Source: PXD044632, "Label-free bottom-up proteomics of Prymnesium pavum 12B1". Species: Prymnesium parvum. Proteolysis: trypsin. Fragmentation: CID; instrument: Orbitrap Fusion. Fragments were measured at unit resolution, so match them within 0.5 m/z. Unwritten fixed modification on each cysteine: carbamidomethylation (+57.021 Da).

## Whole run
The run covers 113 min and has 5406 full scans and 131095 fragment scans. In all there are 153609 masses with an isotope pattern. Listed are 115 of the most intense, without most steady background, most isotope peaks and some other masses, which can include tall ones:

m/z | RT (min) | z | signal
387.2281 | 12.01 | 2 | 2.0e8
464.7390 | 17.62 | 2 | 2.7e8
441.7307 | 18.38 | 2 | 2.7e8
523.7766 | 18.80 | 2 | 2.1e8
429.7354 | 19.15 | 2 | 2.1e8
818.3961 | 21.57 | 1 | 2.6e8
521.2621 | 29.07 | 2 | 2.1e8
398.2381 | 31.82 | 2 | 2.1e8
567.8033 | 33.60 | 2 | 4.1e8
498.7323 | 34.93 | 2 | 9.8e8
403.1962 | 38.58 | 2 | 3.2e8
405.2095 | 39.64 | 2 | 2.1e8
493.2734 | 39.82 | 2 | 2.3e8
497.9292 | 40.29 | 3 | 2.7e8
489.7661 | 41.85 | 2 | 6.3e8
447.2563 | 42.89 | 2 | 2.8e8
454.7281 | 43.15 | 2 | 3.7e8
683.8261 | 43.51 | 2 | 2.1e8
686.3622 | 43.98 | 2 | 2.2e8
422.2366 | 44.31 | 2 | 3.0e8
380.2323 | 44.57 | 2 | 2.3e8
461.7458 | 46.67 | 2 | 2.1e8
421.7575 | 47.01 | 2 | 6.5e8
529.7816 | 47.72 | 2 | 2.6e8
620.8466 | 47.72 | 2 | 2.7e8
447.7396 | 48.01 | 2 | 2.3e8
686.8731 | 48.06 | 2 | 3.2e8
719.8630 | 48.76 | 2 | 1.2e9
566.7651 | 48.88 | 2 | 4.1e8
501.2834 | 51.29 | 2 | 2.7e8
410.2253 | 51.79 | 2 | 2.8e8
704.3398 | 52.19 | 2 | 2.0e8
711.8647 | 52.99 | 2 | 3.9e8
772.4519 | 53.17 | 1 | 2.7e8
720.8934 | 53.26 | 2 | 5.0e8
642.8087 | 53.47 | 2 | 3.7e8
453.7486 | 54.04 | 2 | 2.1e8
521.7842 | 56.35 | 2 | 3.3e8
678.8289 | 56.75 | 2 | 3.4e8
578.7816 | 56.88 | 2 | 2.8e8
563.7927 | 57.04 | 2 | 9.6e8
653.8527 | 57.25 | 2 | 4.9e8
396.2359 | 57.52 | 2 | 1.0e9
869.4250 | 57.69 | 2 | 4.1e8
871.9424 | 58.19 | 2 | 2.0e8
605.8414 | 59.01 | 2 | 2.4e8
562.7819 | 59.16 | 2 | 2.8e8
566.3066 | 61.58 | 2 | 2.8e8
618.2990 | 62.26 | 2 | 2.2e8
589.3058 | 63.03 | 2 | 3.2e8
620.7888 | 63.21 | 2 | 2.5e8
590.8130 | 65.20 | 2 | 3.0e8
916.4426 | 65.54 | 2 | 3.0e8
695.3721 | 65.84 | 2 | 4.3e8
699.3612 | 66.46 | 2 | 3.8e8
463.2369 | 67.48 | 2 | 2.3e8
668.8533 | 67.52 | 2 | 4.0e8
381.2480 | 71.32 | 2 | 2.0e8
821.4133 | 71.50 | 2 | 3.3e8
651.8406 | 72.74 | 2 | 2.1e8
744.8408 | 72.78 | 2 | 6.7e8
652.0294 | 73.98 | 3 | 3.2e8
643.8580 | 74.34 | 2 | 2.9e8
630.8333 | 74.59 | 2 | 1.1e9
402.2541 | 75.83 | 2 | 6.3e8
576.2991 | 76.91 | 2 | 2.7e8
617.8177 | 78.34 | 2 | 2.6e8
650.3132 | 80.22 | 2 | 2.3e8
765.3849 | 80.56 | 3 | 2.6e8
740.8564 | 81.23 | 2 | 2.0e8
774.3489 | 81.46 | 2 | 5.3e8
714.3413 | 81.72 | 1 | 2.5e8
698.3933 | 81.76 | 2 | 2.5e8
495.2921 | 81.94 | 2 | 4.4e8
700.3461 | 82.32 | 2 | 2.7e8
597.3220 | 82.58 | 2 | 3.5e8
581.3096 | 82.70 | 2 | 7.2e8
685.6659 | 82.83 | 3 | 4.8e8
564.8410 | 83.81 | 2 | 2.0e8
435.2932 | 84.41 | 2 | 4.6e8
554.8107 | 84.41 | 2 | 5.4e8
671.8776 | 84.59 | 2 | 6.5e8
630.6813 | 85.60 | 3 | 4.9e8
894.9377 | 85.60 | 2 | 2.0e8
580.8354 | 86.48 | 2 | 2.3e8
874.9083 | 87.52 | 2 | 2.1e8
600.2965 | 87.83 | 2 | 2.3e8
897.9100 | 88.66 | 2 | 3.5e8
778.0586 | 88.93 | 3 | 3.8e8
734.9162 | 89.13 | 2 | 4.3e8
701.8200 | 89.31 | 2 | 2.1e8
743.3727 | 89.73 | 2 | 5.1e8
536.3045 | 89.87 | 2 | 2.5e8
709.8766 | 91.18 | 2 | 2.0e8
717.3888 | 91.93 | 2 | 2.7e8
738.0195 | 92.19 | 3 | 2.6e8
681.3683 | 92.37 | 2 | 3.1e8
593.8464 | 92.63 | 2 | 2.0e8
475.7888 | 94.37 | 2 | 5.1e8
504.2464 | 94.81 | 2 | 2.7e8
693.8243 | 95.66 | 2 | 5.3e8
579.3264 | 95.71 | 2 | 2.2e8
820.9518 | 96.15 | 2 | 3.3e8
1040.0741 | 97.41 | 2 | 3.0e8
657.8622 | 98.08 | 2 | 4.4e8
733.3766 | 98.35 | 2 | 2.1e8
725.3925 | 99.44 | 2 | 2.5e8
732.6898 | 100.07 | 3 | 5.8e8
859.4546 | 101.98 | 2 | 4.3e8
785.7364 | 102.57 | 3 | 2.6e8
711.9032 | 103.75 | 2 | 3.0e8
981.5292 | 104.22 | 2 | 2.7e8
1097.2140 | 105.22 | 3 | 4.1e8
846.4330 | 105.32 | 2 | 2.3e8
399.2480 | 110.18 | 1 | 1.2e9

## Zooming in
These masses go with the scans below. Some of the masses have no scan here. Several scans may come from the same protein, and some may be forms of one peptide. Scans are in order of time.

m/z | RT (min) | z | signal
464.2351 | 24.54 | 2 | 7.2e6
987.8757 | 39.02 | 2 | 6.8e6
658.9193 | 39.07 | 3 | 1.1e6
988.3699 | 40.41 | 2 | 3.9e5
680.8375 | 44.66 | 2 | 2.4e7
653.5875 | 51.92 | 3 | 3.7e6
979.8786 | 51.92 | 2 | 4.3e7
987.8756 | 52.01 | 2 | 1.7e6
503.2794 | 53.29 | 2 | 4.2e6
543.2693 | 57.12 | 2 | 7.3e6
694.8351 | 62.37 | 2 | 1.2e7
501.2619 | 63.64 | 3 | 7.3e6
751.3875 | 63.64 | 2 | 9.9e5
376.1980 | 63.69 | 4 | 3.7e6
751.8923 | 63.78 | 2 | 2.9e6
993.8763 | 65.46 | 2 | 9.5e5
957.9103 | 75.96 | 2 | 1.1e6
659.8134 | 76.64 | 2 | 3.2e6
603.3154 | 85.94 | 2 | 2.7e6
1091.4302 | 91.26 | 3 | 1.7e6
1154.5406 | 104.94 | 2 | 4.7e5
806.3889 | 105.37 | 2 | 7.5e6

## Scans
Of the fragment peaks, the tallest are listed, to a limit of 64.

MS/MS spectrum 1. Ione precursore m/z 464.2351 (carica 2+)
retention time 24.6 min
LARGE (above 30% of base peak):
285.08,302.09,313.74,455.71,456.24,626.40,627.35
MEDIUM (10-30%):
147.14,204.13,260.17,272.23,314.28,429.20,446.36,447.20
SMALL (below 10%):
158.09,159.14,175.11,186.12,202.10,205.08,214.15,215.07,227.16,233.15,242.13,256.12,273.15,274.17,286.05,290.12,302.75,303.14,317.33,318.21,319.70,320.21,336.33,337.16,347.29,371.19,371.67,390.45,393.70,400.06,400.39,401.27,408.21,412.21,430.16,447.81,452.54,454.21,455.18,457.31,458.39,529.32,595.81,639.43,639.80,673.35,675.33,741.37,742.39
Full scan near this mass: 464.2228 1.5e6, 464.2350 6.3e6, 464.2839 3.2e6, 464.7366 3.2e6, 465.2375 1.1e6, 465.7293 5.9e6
Best hit: WDPEKPR (confidence 0.99)
From: Uncharacterized protein (AB1Y20_022078, A0AB34JF42)
Labelled peaks: {"y1-NH3": 158.09, "y1": 175.11, "y2": 272.23, "a2": 274.17, "b2": 302.09, "y5²⁺": 313.74, "y3": 400.39, "precursor-H2O²⁺": 455.71, "y4": 529.32, "y5": 626.40, "y5 iso1": 627.35, "y6": 741.37}

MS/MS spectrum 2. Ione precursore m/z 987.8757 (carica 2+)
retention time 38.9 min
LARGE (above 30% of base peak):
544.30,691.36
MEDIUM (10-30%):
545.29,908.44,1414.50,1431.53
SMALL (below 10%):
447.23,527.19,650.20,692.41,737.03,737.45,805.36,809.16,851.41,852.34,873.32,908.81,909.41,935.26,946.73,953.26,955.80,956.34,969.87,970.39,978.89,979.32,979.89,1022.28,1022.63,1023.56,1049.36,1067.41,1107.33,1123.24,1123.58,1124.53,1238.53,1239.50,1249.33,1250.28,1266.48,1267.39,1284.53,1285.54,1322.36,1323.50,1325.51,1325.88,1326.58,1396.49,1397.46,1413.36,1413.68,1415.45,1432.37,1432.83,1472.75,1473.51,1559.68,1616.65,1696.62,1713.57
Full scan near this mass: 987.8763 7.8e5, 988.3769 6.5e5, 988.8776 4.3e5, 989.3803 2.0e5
Best hit: NDEGSM[Oxidation]SDTNGCFPGQSR (confidence 0.99)
From: Uncharacterized protein (AB1Y20_022078, A0AB34JF42)
Labelled peaks: {"y4": 447.23, "y5": 544.30, "y5 iso1": 545.29, "b6": 650.20, "y6": 691.36, "y6 iso1": 692.41, "y13²⁺": 737.03, "y7": 851.41, "b8": 852.34, "y8": 908.44, "b9-H2O": 935.26, "b9": 953.26, "precursor-H2O²⁺": 978.89, "y9": 1022.63, "y9 iso1": 1023.56, "b10-H2O": 1049.36, "b10": 1067.41, "b11-NH3": 1107.33, "y10": 1123.58, "y11": 1238.53, "y11 iso1": 1239.50, "b12-H2O": 1266.48, "b12-NH3": 1267.39, "b12": 1284.53, "b12 iso1": 1285.54, "y12": 1325.51, "b13-NH3": 1414.50, "b13-NH3 iso1": 1415.45, "b13": 1431.53, "b13 iso1": 1432.37, "y13": 1472.75, "y14": 1559.68, "y15": 1616.65, "b16-NH3": 1696.62, "b16": 1713.57}

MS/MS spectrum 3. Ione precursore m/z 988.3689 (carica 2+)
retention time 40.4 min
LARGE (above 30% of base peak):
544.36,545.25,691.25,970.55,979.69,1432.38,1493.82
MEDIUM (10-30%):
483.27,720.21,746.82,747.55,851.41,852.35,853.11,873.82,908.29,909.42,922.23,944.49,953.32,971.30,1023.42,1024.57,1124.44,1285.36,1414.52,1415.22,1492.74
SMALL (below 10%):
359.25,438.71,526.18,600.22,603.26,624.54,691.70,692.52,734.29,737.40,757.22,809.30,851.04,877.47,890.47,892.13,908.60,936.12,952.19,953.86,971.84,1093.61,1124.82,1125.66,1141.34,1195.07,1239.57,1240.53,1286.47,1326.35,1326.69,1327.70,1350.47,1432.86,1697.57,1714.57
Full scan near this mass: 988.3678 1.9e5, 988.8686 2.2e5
Relative to scan 2, the neutral mass is about 0.99 Da heavier. Recurring here: that scan's b9, y5, y6, y7 and y8.
Best hit: NDEGSM[Oxidation]SDTN[Deamidated]GCFPGQSR (confidence 0.98)
From: Uncharacterized protein (AB1Y20_022078, A0AB34JF42)
Labelled peaks: {"b3": 359.25, "y5-H2O": 526.18, "y5": 544.36, "y5 iso1": 545.25, "y6": 691.25, "b7-NH3": 720.21, "y15²⁺": 809.30, "y7": 851.41, "y16²⁺": 873.82, "y8-H2O": 890.47, "y8": 908.29, "b9": 953.32, "precursor-H2O²⁺": 979.69, "y9": 1023.42, "y9 iso1": 1024.57, "y10": 1124.44, "y11": 1239.57, "y11 iso1": 1240.53, "b12": 1285.36, "b12 iso1": 1286.47, "y12": 1326.69, "y12 iso1": 1327.70, "b13-H2O": 1414.52, "b13": 1432.38, "b16-NH3": 1697.57, "b16": 1714.57}

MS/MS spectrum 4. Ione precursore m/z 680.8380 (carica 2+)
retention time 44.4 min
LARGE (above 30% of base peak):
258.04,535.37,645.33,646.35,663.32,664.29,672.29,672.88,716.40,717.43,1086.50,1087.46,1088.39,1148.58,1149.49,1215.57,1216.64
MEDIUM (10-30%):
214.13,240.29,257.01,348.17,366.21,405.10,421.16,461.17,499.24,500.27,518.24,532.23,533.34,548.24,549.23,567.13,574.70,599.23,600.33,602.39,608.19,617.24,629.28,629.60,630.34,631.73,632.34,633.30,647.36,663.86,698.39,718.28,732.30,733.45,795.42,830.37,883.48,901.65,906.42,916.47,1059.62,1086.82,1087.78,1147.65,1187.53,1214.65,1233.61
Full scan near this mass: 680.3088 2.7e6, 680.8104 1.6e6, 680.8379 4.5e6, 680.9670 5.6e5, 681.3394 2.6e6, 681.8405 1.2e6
Best hit: GRPGNFSPSWQK (confidence 0.99)
From: Uncharacterized protein (AB1Y20_022078, A0AB34JF42)
Labelled peaks: {"b2": 214.13, "y3": 461.17, "y4": 548.24, "b6": 629.28, "y5": 645.33, "precursor-H2O²⁺": 672.29, "b7-H2O": 698.39, "b7": 716.40, "y6": 732.30, "b8-H2O": 795.42, "b9-NH3": 883.48, "b10": 1086.50, "y10": 1147.65, "b11": 1214.65}

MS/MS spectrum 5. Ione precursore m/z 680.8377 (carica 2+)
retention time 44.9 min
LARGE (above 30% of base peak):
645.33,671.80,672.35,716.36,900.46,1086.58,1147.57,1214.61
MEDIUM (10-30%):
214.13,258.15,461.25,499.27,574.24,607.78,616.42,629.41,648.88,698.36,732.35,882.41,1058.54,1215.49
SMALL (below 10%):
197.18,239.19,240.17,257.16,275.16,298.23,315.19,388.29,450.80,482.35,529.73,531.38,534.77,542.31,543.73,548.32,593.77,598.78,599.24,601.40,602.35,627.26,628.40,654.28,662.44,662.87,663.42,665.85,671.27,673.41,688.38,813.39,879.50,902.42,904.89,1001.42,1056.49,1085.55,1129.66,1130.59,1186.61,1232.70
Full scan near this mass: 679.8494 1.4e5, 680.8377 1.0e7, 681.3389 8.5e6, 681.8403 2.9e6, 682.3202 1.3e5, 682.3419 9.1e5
The same precursor as scan 4. Recurring here: that scan's b7, b10, b11, y3, y4, y5, y6 and y10.
Best hit: GRPGNFSPSWQK (confidence 0.99)
From: Uncharacterized protein (AB1Y20_022078, A0AB34JF42)
Labelled peaks: {"b2-NH3": 197.18, "b2": 214.13, "y2-H2O": 257.16, "y2-NH3": 258.15, "y2": 275.16, "y3": 461.25, "b5": 482.35, "b10²⁺": 543.73, "y4": 548.32, "y10²⁺": 574.24, "a6": 601.40, "b11²⁺": 607.78, "y5-H2O": 627.26, "y5-NH3": 628.40, "b6": 629.41, "y5": 645.33, "precursor-H2O²⁺": 671.80, "a7": 688.38, "b7-H2O": 698.36, "b7": 716.36, "y6": 732.35, "b8": 813.39, "y7": 879.50, "b9-H2O": 882.41, "b9": 900.46, "a10": 1058.54, "b10": 1086.58, "y10-H2O": 1129.66, "y10-NH3": 1130.59, "y10": 1147.57, "a11": 1186.61, "b11": 1214.61, "b11 iso1": 1215.49}

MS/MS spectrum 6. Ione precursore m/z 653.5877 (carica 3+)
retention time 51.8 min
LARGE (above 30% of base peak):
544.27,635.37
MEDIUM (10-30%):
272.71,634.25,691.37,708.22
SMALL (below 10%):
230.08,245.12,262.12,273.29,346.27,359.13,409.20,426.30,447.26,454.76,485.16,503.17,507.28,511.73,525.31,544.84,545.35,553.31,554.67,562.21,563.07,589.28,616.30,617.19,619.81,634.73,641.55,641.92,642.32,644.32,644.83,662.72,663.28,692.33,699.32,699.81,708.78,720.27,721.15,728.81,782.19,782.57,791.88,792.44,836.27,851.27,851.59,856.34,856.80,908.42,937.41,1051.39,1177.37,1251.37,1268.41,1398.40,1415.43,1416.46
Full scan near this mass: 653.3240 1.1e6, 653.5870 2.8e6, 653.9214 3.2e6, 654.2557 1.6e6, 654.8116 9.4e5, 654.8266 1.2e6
Compared with scan 2, the neutral mass is about 16.00 Da lighter. Recurring here: that scan's y4, y5, y6 and y8. Shifted by that mass: that scan's b6 to 634.25, b8 to 836.27, b9 to 937.41, b10 to 1051.39, b12 to 1268.41.
Best hit: NDEGSMSDTNGCFPGQSR (confidence 0.99)
From: Uncharacterized protein (AB1Y20_022078, A0AB34JF42)
Labelled peaks: {"b2": 230.08, "y2-NH3": 245.12, "y2": 262.12, "y5²⁺": 272.71, "y6²⁺": 346.27, "b3": 359.13, "y7²⁺": 426.30, "y4": 447.26, "y8²⁺": 454.76, "b5-H2O": 485.16, "b5": 503.17, "y9²⁺": 511.73, "y5": 544.27, "b11²⁺": 554.67, "y10²⁺": 562.21, "b6-H2O": 616.30, "y11²⁺": 619.81, "b6": 634.25, "b12²⁺": 634.73, "y12²⁺": 663.28, "y6": 691.37, "y6 iso1": 692.33, "b13²⁺": 708.22, "b7": 721.15, "y13²⁺": 728.81, "b8": 836.27, "y8": 908.42, "b9": 937.41, "b10": 1051.39, "b12-NH3": 1251.37, "b12": 1268.41, "b13": 1415.43, "b13 iso1": 1416.46}

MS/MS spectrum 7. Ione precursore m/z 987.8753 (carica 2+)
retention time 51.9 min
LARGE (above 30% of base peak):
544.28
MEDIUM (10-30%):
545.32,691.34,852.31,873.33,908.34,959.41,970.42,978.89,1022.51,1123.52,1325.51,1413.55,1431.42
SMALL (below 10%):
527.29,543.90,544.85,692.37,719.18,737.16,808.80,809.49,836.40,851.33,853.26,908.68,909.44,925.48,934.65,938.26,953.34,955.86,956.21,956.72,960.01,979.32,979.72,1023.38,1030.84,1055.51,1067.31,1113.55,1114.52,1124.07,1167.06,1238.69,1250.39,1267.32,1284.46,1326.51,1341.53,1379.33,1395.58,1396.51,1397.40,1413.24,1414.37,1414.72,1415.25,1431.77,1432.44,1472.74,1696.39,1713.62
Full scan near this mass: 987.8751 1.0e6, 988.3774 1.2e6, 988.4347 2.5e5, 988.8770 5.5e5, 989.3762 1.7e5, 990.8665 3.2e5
The same precursor as scan 2, but 13 min later. The peaks in common include that scan's y6, y7, y8, y9, y10, y11, y12 and y13.
Best hit: NDEGSM[Oxidation]SDTNGCFPGQSR (confidence 0.99)
From: Uncharacterized protein (AB1Y20_022078, A0AB34JF42)
Labelled peaks: {"y5-NH3": 527.29, "y5": 544.28, "y6": 691.34, "y6 iso1": 692.37, "b7-H2O": 719.18, "y15²⁺": 808.80, "y7": 851.33, "b8": 852.31, "b8 iso1": 853.26, "y16²⁺": 873.33, "y8": 908.34, "b9": 953.34, "precursor-H2O²⁺": 978.89, "y9": 1022.51, "y9 iso1": 1023.38, "b10": 1067.31, "y10": 1123.52, "y11": 1238.69, "b12-NH3": 1267.32, "b12": 1284.46, "y12": 1325.51, "y12 iso1": 1326.51, "b13-H2O": 1413.55, "b13-H2O iso1": 1414.37, "b13": 1431.42, "y13": 1472.74, "b16": 1713.62}

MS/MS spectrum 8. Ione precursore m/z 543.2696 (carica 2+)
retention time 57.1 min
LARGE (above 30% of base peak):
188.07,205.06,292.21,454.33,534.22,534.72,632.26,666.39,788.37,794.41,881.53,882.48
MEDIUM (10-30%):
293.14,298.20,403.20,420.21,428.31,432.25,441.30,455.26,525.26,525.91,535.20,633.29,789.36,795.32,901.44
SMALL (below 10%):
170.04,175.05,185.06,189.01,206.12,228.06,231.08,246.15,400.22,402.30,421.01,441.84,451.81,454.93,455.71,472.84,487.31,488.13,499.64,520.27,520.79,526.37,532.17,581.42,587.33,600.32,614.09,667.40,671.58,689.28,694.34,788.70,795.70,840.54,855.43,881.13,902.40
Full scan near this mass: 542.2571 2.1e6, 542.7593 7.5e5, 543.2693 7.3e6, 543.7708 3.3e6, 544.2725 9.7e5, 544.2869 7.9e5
Best hit: SPIRPDQSW (confidence 0.99)
From: Uncharacterized protein (AB1Y20_022078, A0AB34JF42)
Labelled peaks: {"b2": 185.06, "y1": 205.06, "y2": 292.21, "b3": 298.20, "y3-NH3": 403.20, "y3": 420.21, "y3 iso1": 421.01, "b8²⁺": 441.30, "b4": 454.33, "precursor-H2O²⁺": 534.22, "y4": 535.20, "y5": 632.26, "y5 iso1": 633.29, "b6": 666.39, "b6 iso1": 667.40, "y6": 788.37, "b7": 794.41, "b7 iso1": 795.32, "b8": 881.53, "b8 iso1": 882.48, "y7": 901.44, "y7 iso1": 902.40}

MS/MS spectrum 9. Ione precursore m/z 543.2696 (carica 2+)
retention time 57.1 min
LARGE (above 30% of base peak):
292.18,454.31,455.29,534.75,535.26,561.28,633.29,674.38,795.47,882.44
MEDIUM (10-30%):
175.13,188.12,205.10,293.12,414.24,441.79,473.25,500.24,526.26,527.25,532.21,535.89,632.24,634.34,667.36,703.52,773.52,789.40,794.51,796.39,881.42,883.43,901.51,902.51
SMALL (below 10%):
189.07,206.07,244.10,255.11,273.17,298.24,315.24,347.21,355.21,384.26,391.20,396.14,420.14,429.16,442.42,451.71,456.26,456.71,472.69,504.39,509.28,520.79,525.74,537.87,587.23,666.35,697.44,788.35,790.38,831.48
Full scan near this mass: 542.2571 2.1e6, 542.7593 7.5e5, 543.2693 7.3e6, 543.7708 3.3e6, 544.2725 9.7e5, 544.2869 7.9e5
The same precursor as scan 8 and at about the same time. Recurring here: scan 8's b8, y1, y2, y3, y4, y5, y6 and y7.
Best hit: SPIRPDQSW (confidence 0.99)
From: Uncharacterized protein (AB1Y20_022078, A0AB34JF42)
Labelled peaks: {"y1-NH3": 188.12, "y1": 205.10, "y2": 292.18, "b3": 298.24, "y3": 420.14, "b4": 454.31, "y4": 535.26, "y5": 632.24, "b6": 666.35, "y6": 788.35, "b7": 794.51, "b8": 881.42, "y7": 901.51}

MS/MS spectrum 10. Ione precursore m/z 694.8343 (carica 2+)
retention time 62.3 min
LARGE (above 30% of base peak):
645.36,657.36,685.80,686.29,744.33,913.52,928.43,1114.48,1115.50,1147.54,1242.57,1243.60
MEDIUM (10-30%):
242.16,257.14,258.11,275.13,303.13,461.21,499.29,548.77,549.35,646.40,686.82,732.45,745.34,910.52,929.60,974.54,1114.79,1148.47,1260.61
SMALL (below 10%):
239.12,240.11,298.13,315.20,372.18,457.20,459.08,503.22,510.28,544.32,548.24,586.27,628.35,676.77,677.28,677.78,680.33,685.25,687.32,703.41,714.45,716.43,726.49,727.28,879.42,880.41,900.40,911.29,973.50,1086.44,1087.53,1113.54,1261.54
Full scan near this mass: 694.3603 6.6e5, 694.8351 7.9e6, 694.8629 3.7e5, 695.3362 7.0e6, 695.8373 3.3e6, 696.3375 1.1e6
Against scan 4, this peptide measures about 27.99 Da heavier. Shared peaks include scan 4's y3, y4, y5, y6 and y10. Shifted by that mass: scan 4's b2 to 242.16, b6 to 657.36, b7 to 744.33, b10 to 1114.48, b11 to 1242.57.
Best hit: [Formyl]-GRPGNFSPSWQK (confidence 0.85)
From: Uncharacterized protein (AB1Y20_022078, A0AB34JF42)
Labelled peaks: {"b2": 242.16, "y2-H2O": 257.14, "y2-NH3": 258.11, "y2": 275.13, "y3": 461.21, "b5": 510.28, "y4": 548.24, "y5-NH3": 628.35, "y5": 645.36, "y5 iso1": 646.40, "b6": 657.36, "precursor-H2O²⁺": 686.29, "y6-H2O": 714.45, "a7": 716.43, "b7-H2O": 726.49, "y6": 732.45, "b7": 744.33, "b7 iso1": 745.34, "y7": 879.42, "a9": 900.40, "b9-H2O": 910.52, "b9": 928.43, "b9 iso1": 929.60, "b10": 1114.48, "y10": 1147.54, "y10 iso1": 1148.47, "b11": 1242.57, "b11 iso1": 1243.60}

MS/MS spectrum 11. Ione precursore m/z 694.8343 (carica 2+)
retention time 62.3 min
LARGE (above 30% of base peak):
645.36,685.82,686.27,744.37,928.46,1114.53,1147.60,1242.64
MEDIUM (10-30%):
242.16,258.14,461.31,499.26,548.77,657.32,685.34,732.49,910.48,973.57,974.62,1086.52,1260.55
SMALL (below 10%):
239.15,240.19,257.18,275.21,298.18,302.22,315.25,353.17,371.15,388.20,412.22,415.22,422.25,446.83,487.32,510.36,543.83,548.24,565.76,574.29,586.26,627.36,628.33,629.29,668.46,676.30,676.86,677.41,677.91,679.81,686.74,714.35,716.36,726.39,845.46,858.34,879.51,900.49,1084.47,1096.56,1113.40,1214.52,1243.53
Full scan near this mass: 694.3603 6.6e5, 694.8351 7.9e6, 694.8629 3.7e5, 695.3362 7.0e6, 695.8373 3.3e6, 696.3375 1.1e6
Same precursor as scan 10 and at about the same time. Shared peaks include scan 10's b11, y2, y3, y4, y5, y6, y7 and y10.
Best hit: [Formyl]-GRPGNFSPSWQK (confidence 0.90)
From: Uncharacterized protein (AB1Y20_022078, A0AB34JF42)
Labelled peaks: {"b2": 242.16, "y2-H2O": 257.18, "y2-NH3": 258.14, "y2": 275.21, "y3": 461.31, "b5": 510.36, "y4": 548.24, "y10²⁺": 574.29, "y5-H2O": 627.36, "y5": 645.36, "b6": 657.32, "precursor-H2O²⁺": 686.27, "y6-H2O": 714.35, "a7": 716.36, "b7-H2O": 726.39, "y6": 732.49, "b7": 744.37, "y7": 879.51, "a9": 900.49, "b9-H2O": 910.48, "b9": 928.46, "a10": 1086.52, "b10-H2O": 1096.56, "b10": 1114.53, "y10": 1147.60, "b11": 1242.64, "b11 iso1": 1243.53}

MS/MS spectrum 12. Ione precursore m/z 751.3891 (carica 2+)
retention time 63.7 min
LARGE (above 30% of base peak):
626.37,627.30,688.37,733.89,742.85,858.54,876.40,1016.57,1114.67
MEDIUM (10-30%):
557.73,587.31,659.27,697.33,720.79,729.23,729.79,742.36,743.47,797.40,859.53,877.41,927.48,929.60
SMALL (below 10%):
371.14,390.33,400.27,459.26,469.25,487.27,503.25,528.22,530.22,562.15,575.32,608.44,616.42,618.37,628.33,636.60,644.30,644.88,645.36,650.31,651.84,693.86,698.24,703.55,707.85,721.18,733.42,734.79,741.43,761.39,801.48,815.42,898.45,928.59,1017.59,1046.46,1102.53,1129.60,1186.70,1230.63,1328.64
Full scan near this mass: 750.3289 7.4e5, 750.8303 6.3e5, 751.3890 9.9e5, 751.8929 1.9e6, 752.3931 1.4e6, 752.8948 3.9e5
Relative to scan 1, the neutral mass is about 574.31 Da heavier. The peaks in common include scan 1's y3, y5 and y6. Moved by the same mass: scan 1's b2 to 876.40 (b7 here).
Best hit: AIFDKWDPEKPR (confidence 0.99)
From: Uncharacterized protein (AB1Y20_022078, A0AB34JF42)
Labelled peaks: {"y3": 400.27, "y8²⁺": 528.22, "b5": 575.32, "y5-H2O": 608.44, "y5": 626.37, "y5 iso1": 627.30, "y10²⁺": 659.27, "a6": 733.42, "y6": 741.43, "precursor-H2O²⁺": 742.85, "b6": 761.39, "b7-H2O": 858.54, "b7-H2O iso1": 859.53, "b7": 876.40, "b7 iso1": 877.41, "y7": 927.48, "y7 iso1": 928.59, "b9": 1102.53, "b10": 1230.63}

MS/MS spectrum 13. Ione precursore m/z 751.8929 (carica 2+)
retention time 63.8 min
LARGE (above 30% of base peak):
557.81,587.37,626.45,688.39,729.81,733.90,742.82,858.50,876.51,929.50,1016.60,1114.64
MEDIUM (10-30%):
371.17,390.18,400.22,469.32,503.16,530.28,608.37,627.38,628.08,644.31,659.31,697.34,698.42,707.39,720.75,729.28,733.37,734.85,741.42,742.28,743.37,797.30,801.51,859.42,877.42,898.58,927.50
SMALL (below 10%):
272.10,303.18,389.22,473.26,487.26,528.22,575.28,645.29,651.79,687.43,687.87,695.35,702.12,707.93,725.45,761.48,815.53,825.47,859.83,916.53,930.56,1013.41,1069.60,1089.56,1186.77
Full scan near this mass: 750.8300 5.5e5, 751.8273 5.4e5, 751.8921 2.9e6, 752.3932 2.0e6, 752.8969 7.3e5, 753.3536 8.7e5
Best hit: AIFDKWDPEKPR at M+1 (confidence 0.95)
From: Uncharacterized protein (AB1Y20_022078, A0AB34JF42)
Labelled peaks: {"y2": 272.10, "y6²⁺": 371.17, "y3": 400.22, "b5": 575.28, "y5-H2O": 608.37, "y5": 626.45, "y5 iso1": 627.38, "y10²⁺": 659.31, "y6": 741.42, "precursor-H2O²⁺": 742.82, "b6": 761.48, "b7-H2O": 858.50, "b7": 876.51, "b7 iso1": 877.42, "y7": 927.50}

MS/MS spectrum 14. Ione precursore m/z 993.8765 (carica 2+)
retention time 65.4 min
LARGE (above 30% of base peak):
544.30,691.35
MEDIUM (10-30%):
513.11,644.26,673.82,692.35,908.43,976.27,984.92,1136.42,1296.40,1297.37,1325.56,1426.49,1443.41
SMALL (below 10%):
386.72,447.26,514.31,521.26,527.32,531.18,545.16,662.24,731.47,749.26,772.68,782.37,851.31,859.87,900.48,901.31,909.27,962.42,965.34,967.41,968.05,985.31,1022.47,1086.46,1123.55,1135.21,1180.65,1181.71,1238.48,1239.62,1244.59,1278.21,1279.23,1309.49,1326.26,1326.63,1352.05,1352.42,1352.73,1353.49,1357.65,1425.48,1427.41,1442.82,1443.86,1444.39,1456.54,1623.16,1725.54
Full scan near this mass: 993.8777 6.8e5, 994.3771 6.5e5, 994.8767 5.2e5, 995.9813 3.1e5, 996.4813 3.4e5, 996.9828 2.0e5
Compared with scan 6, the neutral mass is about 28.00 Da heavier. Recurring here: that scan's y4, y5, y6 and y8. Shifted by that mass: scan 6's b5 to 531.18, b6 to 662.24, b7 to 749.26, b9 to 965.34, b12 to 1296.40.
Best hit: [Formyl]-NDEGSMSDTNGCFPGQSR (confidence 0.85)
From: Uncharacterized protein (AB1Y20_022078, A0AB34JF42)
Labelled peaks: {"y4": 447.26, "b5-H2O": 513.11, "y5-NH3": 527.32, "b5": 531.18, "y5": 544.30, "y5 iso1": 545.16, "b6-H2O": 644.26, "b6": 662.24, "y6": 691.35, "y6 iso1": 692.35, "b7": 749.26, "y7": 851.31, "y8": 908.43, "y8 iso1": 909.27, "b9": 965.34, "precursor-H2O²⁺": 984.92, "y9": 1022.47, "y10": 1123.55, "b11": 1136.42, "y11": 1238.48, "y11 iso1": 1239.62, "b12": 1296.40, "b12 iso1": 1297.37, "y12": 1325.56, "b13-H2O": 1425.48, "b13-NH3": 1426.49, "b13-NH3 iso1": 1427.41, "b13": 1443.41, "y13": 1456.54, "b16": 1725.54}

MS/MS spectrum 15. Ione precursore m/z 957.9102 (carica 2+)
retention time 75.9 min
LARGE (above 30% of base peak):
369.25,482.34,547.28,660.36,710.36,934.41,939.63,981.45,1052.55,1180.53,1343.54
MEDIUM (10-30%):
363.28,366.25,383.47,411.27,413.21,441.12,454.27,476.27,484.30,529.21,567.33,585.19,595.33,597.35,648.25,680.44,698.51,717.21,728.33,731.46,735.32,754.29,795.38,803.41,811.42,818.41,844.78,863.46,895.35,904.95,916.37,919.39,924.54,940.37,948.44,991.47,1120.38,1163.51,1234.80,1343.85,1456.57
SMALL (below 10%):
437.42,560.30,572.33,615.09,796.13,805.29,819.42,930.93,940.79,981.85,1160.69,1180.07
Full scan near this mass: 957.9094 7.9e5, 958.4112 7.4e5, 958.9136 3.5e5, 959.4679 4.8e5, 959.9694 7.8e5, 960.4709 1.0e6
Best hit: EAEELYQAGEFDEAGEK (confidence 0.99)
From: CHAT domain-containing protein (AB1Y20_005599, A0AB34J4N6)
Labelled peaks: {"b4-H2O": 441.12, "y9-H2O²⁺": 482.34, "b5": 572.33, "y6": 648.25, "b6": 735.32, "y7": 795.38, "b7": 863.46, "b8-H2O": 916.37, "y8": 924.54, "b8": 934.41, "y9": 981.45, "b9": 991.47, "y10": 1052.55, "b10": 1120.38, "y11-NH3": 1163.51, "y11": 1180.53, "y12": 1343.54, "y13": 1456.57}

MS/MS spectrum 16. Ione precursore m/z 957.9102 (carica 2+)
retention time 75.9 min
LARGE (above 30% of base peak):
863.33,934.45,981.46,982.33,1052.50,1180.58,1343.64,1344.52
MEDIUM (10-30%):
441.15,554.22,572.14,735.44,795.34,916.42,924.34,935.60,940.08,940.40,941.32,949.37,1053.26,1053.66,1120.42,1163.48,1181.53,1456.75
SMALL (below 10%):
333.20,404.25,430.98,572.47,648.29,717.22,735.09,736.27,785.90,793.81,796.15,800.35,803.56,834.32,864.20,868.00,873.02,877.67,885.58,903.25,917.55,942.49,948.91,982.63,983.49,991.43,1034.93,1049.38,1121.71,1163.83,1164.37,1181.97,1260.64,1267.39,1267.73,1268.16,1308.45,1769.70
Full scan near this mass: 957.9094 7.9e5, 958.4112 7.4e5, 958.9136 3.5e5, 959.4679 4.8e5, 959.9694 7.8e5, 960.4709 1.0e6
Same precursor as scan 15 and at about the same time. Recurring here: scan 15's y6, y7, y8, y9, y10, y11, y12 and y13.
Best hit: EAEELYQAGEFDEAGEK (confidence 0.99)
From: CHAT domain-containing protein (AB1Y20_005599, A0AB34J4N6)
Labelled peaks: {"y3": 333.20, "y4": 404.25, "b4-H2O": 441.15, "b5-H2O": 554.22, "b5": 572.14, "y6": 648.29, "b6-H2O": 717.22, "b6": 735.44, "y7": 795.34, "y7 iso1": 796.15, "b7": 863.33, "b7 iso1": 864.20, "b8-H2O": 916.42, "b8-H2O iso1": 917.55, "y8": 924.34, "b8": 934.45, "b8 iso1": 935.60, "precursor-H2O²⁺": 948.91, "y9": 981.46, "y9 iso1": 982.33, "b9": 991.43, "y10": 1052.50, "b10": 1120.42, "y11-NH3": 1163.48, "y11": 1180.58, "y11 iso1": 1181.53, "b11": 1267.73, "y12": 1343.64, "y12 iso1": 1344.52, "y13": 1456.75}

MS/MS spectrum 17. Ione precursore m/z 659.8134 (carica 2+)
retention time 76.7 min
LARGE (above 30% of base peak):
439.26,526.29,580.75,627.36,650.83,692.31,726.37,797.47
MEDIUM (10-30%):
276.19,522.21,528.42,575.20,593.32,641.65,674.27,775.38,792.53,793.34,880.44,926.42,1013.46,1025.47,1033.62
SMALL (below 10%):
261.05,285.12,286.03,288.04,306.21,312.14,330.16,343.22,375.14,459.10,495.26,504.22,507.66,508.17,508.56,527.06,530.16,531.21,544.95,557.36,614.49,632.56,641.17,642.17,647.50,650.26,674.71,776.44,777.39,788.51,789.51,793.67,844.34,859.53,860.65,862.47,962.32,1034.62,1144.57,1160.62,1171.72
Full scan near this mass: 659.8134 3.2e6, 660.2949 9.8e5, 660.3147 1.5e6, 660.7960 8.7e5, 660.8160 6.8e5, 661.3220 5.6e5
Best hit: SAFSEAVTSYTR (confidence 0.99)
From: CHAT domain-containing protein (AB1Y20_005599, A0AB34J4N6)
Labelled peaks: {"y2": 276.19, "b3": 306.21, "b4-H2O": 375.14, "y3": 439.26, "b5-H2O": 504.22, "b5": 522.21, "y4": 526.29, "b6-H2O": 575.20, "y10²⁺": 580.75, "b6": 593.32, "y5": 627.36, "precursor-H2O²⁺": 650.83, "b7-H2O": 674.27, "b7": 692.31, "y6": 726.37, "b8-H2O": 775.38, "b8-H2O iso1": 776.44, "b8": 793.34, "y7": 797.47, "b9-H2O": 862.47, "b9": 880.44, "y8": 926.42, "y9": 1013.46, "b10-H2O": 1025.47, "b11": 1144.57, "y10": 1160.62}

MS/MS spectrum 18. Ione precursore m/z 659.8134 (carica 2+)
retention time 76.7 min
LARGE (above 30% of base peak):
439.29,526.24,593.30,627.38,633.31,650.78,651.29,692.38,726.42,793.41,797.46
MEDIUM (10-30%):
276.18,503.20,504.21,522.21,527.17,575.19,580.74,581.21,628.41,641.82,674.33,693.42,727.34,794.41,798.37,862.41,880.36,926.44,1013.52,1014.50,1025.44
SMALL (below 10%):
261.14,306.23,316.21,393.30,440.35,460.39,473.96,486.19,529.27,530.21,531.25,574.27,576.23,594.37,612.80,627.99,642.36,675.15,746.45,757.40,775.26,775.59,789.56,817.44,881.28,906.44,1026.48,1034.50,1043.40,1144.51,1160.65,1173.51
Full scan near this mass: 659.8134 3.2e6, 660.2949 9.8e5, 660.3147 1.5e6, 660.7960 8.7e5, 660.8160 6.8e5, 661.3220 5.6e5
The same precursor as scan 17 and at about the same time. The peaks in common include that scan's y4, y5, y6, y7, y8, y9, y10 and y10²⁺.
Best hit: SAFSEAVTSYTR (confidence 0.99)
From: CHAT domain-containing protein (AB1Y20_005599, A0AB34J4N6)
Labelled peaks: {"y2": 276.18, "b3": 306.23, "b4": 393.30, "y3": 439.29, "y3 iso1": 440.35, "b5-H2O": 504.21, "b5": 522.21, "y4": 526.24, "y4 iso1": 527.17, "b6-H2O": 575.19, "b6-H2O iso1": 576.23, "y10²⁺": 580.74, "b6": 593.30, "b6 iso1": 594.37, "y5": 627.38, "precursor-H2O²⁺": 650.78, "b7-H2O": 674.33, "b7-H2O iso1": 675.15, "b7": 692.38, "b7 iso1": 693.42, "y6": 726.42, "y6 iso1": 727.34, "b8": 793.41, "b8 iso1": 794.41, "y7": 797.46, "y7 iso1": 798.37, "b9-H2O": 862.41, "b9": 880.36, "b9 iso1": 881.28, "y8": 926.44, "y9": 1013.52, "y9 iso1": 1014.50, "b10-H2O": 1025.44, "b10-H2O iso1": 1026.48, "b10": 1043.40, "b11": 1144.51, "y10": 1160.65}

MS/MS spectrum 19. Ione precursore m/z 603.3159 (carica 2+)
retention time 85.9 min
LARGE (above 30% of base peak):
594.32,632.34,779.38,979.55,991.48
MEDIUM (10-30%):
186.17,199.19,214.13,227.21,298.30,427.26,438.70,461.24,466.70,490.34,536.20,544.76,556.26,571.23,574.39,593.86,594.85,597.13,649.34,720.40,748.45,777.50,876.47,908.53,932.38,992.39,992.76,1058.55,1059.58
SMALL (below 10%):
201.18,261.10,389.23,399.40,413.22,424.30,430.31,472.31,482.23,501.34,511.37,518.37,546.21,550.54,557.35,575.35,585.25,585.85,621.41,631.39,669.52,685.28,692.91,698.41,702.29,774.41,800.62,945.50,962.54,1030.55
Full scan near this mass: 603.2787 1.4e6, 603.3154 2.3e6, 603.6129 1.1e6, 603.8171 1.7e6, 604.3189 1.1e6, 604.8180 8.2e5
Best hit: LLAEFGNWQK (confidence 0.99)
From: CHAT domain-containing protein (AB1Y20_005599, A0AB34J4N6)
Labelled peaks: {"a2": 199.19, "b2": 227.21, "b3": 298.30, "a4": 399.40, "b4": 427.26, "y3": 461.24, "y8²⁺": 490.34, "b5-H2O": 556.26, "b5": 574.39, "y4": 575.35, "precursor-H2O²⁺": 594.32, "b6": 631.39, "y5": 632.34, "y6": 779.38, "y7": 908.53, "y8-NH3": 962.54, "y8": 979.55, "b9": 1059.58}

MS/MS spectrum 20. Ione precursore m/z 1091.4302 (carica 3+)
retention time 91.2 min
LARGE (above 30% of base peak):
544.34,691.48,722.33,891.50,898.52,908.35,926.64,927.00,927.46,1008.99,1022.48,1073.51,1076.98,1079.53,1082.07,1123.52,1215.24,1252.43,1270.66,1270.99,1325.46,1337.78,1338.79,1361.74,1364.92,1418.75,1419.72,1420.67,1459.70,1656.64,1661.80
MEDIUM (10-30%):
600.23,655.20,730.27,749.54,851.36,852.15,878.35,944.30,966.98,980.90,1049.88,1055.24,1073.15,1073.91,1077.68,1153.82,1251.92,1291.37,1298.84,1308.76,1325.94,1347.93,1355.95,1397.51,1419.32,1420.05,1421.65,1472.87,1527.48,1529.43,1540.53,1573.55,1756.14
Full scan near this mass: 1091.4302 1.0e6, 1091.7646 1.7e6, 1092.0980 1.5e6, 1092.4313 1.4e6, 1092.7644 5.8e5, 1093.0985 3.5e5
Compared with scan 2, this peptide measures about 1297.53 Da heavier. Shared peaks include that scan's y5, y6, y7, y8, y9, y10 and y12.
Best hit: DYDNFNPFERNDEGSM[Oxidation]SDTNGCFPGQSR (confidence 0.90)
From: Uncharacterized protein (AB1Y20_022078, A0AB34JF42)
Labelled peaks: {"y5": 544.34, "b5": 655.20, "y6": 691.48, "y7": 851.36, "y8": 908.35, "y9": 1022.48, "y10": 1123.52, "y22²⁺": 1252.43, "b22²⁺": 1291.37, "y12": 1325.46, "b23-H2O²⁺": 1355.95, "b23²⁺": 1364.92, "b27-H2O²⁺": 1540.53, "b13": 1656.64}

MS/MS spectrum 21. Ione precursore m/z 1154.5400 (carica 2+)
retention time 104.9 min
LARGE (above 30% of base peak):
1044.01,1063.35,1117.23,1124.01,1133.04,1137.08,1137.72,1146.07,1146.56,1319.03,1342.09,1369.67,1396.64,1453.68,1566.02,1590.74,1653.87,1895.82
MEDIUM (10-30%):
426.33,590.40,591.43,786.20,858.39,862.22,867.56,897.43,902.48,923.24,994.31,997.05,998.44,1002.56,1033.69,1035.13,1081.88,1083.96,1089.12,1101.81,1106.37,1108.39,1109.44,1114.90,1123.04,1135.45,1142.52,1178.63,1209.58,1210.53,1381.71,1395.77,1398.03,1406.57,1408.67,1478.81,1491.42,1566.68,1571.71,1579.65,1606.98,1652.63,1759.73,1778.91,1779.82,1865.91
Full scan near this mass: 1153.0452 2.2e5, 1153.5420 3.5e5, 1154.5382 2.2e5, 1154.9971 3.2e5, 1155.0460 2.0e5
Best hit: QGEVLESLGWTNYQLGDNER (confidence 0.90)
From: CHAT domain-containing protein (AB1Y20_005599, A0AB34J4N6)
Labelled peaks: {"y5": 590.40, "y8": 994.31, "y9": 1108.39, "y10": 1209.58, "y11": 1395.77, "y13": 1566.02, "y14": 1652.63}

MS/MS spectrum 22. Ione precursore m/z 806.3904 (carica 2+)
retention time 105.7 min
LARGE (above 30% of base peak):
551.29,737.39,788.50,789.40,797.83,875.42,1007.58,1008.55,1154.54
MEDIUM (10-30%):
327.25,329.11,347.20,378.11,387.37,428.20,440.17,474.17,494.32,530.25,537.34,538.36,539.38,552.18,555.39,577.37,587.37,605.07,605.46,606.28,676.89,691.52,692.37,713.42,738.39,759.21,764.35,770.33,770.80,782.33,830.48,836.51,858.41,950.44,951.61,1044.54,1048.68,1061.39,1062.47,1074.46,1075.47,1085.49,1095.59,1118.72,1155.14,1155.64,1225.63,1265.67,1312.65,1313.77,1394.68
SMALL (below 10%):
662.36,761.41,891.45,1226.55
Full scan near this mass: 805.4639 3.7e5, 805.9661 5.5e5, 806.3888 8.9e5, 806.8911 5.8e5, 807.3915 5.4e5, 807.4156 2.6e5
Best hit: ADISAFGNVWGFEAK (confidence 0.99)
From: Uncharacterized protein (AB1Y20_022078, A0AB34JF42)
Labelled peaks: {"y3": 347.20, "b5-H2O": 440.17, "y4": 494.32, "y5": 551.29, "y5 iso1": 552.18, "a6": 577.37, "b6-H2O": 587.37, "b7": 662.36, "y13²⁺": 713.42, "y6": 737.39, "y6 iso1": 738.39, "precursor-H2O²⁺": 797.83, "y7": 836.51, "b9-NH3": 858.41, "b9": 875.42, "y8": 950.44, "y8 iso1": 951.61, "y9": 1007.58, "y9 iso1": 1008.55, "b10-NH3": 1044.54, "b10": 1061.39, "b10 iso1": 1062.47, "y10": 1154.54, "y11": 1225.63, "y11 iso1": 1226.55, "b12": 1265.67, "y12": 1312.65, "y12 iso1": 1313.77, "b13": 1394.68}

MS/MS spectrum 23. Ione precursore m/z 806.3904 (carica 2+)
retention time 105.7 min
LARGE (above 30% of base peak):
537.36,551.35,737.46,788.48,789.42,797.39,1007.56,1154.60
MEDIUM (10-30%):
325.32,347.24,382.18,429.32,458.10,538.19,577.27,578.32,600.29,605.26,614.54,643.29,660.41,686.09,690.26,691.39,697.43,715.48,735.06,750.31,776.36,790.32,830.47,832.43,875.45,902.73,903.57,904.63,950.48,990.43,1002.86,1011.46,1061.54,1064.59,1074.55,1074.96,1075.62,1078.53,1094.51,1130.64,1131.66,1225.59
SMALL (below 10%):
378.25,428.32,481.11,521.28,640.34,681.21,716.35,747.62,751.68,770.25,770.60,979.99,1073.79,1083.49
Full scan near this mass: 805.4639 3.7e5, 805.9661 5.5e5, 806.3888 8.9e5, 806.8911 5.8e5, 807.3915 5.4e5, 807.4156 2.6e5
The same precursor as scan 22 and at about the same time. Recurring here: scan 22's b10, y3, y5, y6, y8, y9, y10 and y11.
Best hit: ADISAFGNVWGFEAK (confidence 0.99)
From: Uncharacterized protein (AB1Y20_022078, A0AB34JF42)
Labelled peaks: {"y3": 347.24, "y5": 551.35, "b6": 605.26, "y6": 737.46, "b8": 776.36, "precursor-H2O²⁺": 797.39, "b9": 875.45, "y8": 950.48, "y9": 1007.56, "b10": 1061.54, "y10": 1154.60, "y11": 1225.59}

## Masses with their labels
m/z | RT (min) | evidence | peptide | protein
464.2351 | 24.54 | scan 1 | WDPEKPR | Uncharacterized protein (A0AB34JF42)
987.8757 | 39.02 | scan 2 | NDEGSM[Oxidation]SDTNGCFPGQSR | Uncharacterized protein (A0AB34JF42)
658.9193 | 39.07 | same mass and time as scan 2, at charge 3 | NDEGSM[Oxidation]SDTNGCFPGQSR | Uncharacterized protein (A0AB34JF42)
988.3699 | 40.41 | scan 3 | NDEGSM[Oxidation]SDTN[Deamidated]GCFPGQSR | Uncharacterized protein (A0AB34JF42)
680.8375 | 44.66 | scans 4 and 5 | GRPGNFSPSWQK | Uncharacterized protein (A0AB34JF42)
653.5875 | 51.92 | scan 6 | NDEGSMSDTNGCFPGQSR | Uncharacterized protein (A0AB34JF42)
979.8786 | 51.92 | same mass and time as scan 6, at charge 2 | NDEGSMSDTNGCFPGQSR | Uncharacterized protein (A0AB34JF42)
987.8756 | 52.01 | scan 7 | NDEGSM[Oxidation]SDTNGCFPGQSR | Uncharacterized protein (A0AB34JF42)
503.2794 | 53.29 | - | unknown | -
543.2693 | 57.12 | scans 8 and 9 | SPIRPDQSW | Uncharacterized protein (A0AB34JF42)
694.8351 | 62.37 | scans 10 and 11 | [Formyl]-GRPGNFSPSWQK | Uncharacterized protein (A0AB34JF42)
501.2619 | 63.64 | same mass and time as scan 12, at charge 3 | AIFDKWDPEKPR | Uncharacterized protein (A0AB34JF42)
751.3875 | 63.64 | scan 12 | AIFDKWDPEKPR | Uncharacterized protein (A0AB34JF42)
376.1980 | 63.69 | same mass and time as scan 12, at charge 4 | AIFDKWDPEKPR | Uncharacterized protein (A0AB34JF42)
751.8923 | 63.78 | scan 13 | AIFDKWDPEKPR at M+1 | Uncharacterized protein (A0AB34JF42)
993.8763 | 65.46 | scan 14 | [Formyl]-NDEGSMSDTNGCFPGQSR | Uncharacterized protein (A0AB34JF42)
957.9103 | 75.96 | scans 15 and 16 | EAEELYQAGEFDEAGEK | CHAT domain-containing protein (A0AB34J4N6)
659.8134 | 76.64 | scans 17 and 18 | SAFSEAVTSYTR | CHAT domain-containing protein (A0AB34J4N6)
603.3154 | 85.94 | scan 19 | LLAEFGNWQK | CHAT domain-containing protein (A0AB34J4N6)
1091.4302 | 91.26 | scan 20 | DYDNFNPFERNDEGSM[Oxidation]SDTNGCFPGQSR | Uncharacterized protein (A0AB34JF42)
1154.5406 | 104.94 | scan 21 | QGEVLESLGWTNYQLGDNER | CHAT domain-containing protein (A0AB34J4N6)
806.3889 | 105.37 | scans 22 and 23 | ADISAFGNVWGFEAK | Uncharacterized protein (A0AB34JF42)

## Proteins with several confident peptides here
- Scans 1, 2, 3, 4, 5, 6, 7, 8, 9, 10, 11, 12, 13, 14, 20, 22 and 23: 7 peptides of Uncharacterized protein (AB1Y20_022078, A0AB34JF42). These scans cover residues 30-44, 46-85, 89-97 and 120-131 of its 137 residues.
- Scans 15, 16, 17, 18, 19 and 21: 4 peptides of CHAT domain-containing protein (AB1Y20_005599, A0AB34J4N6). These scans cover residues 86-102, 159-178, 209-218 and 333-344 of its 914 residues.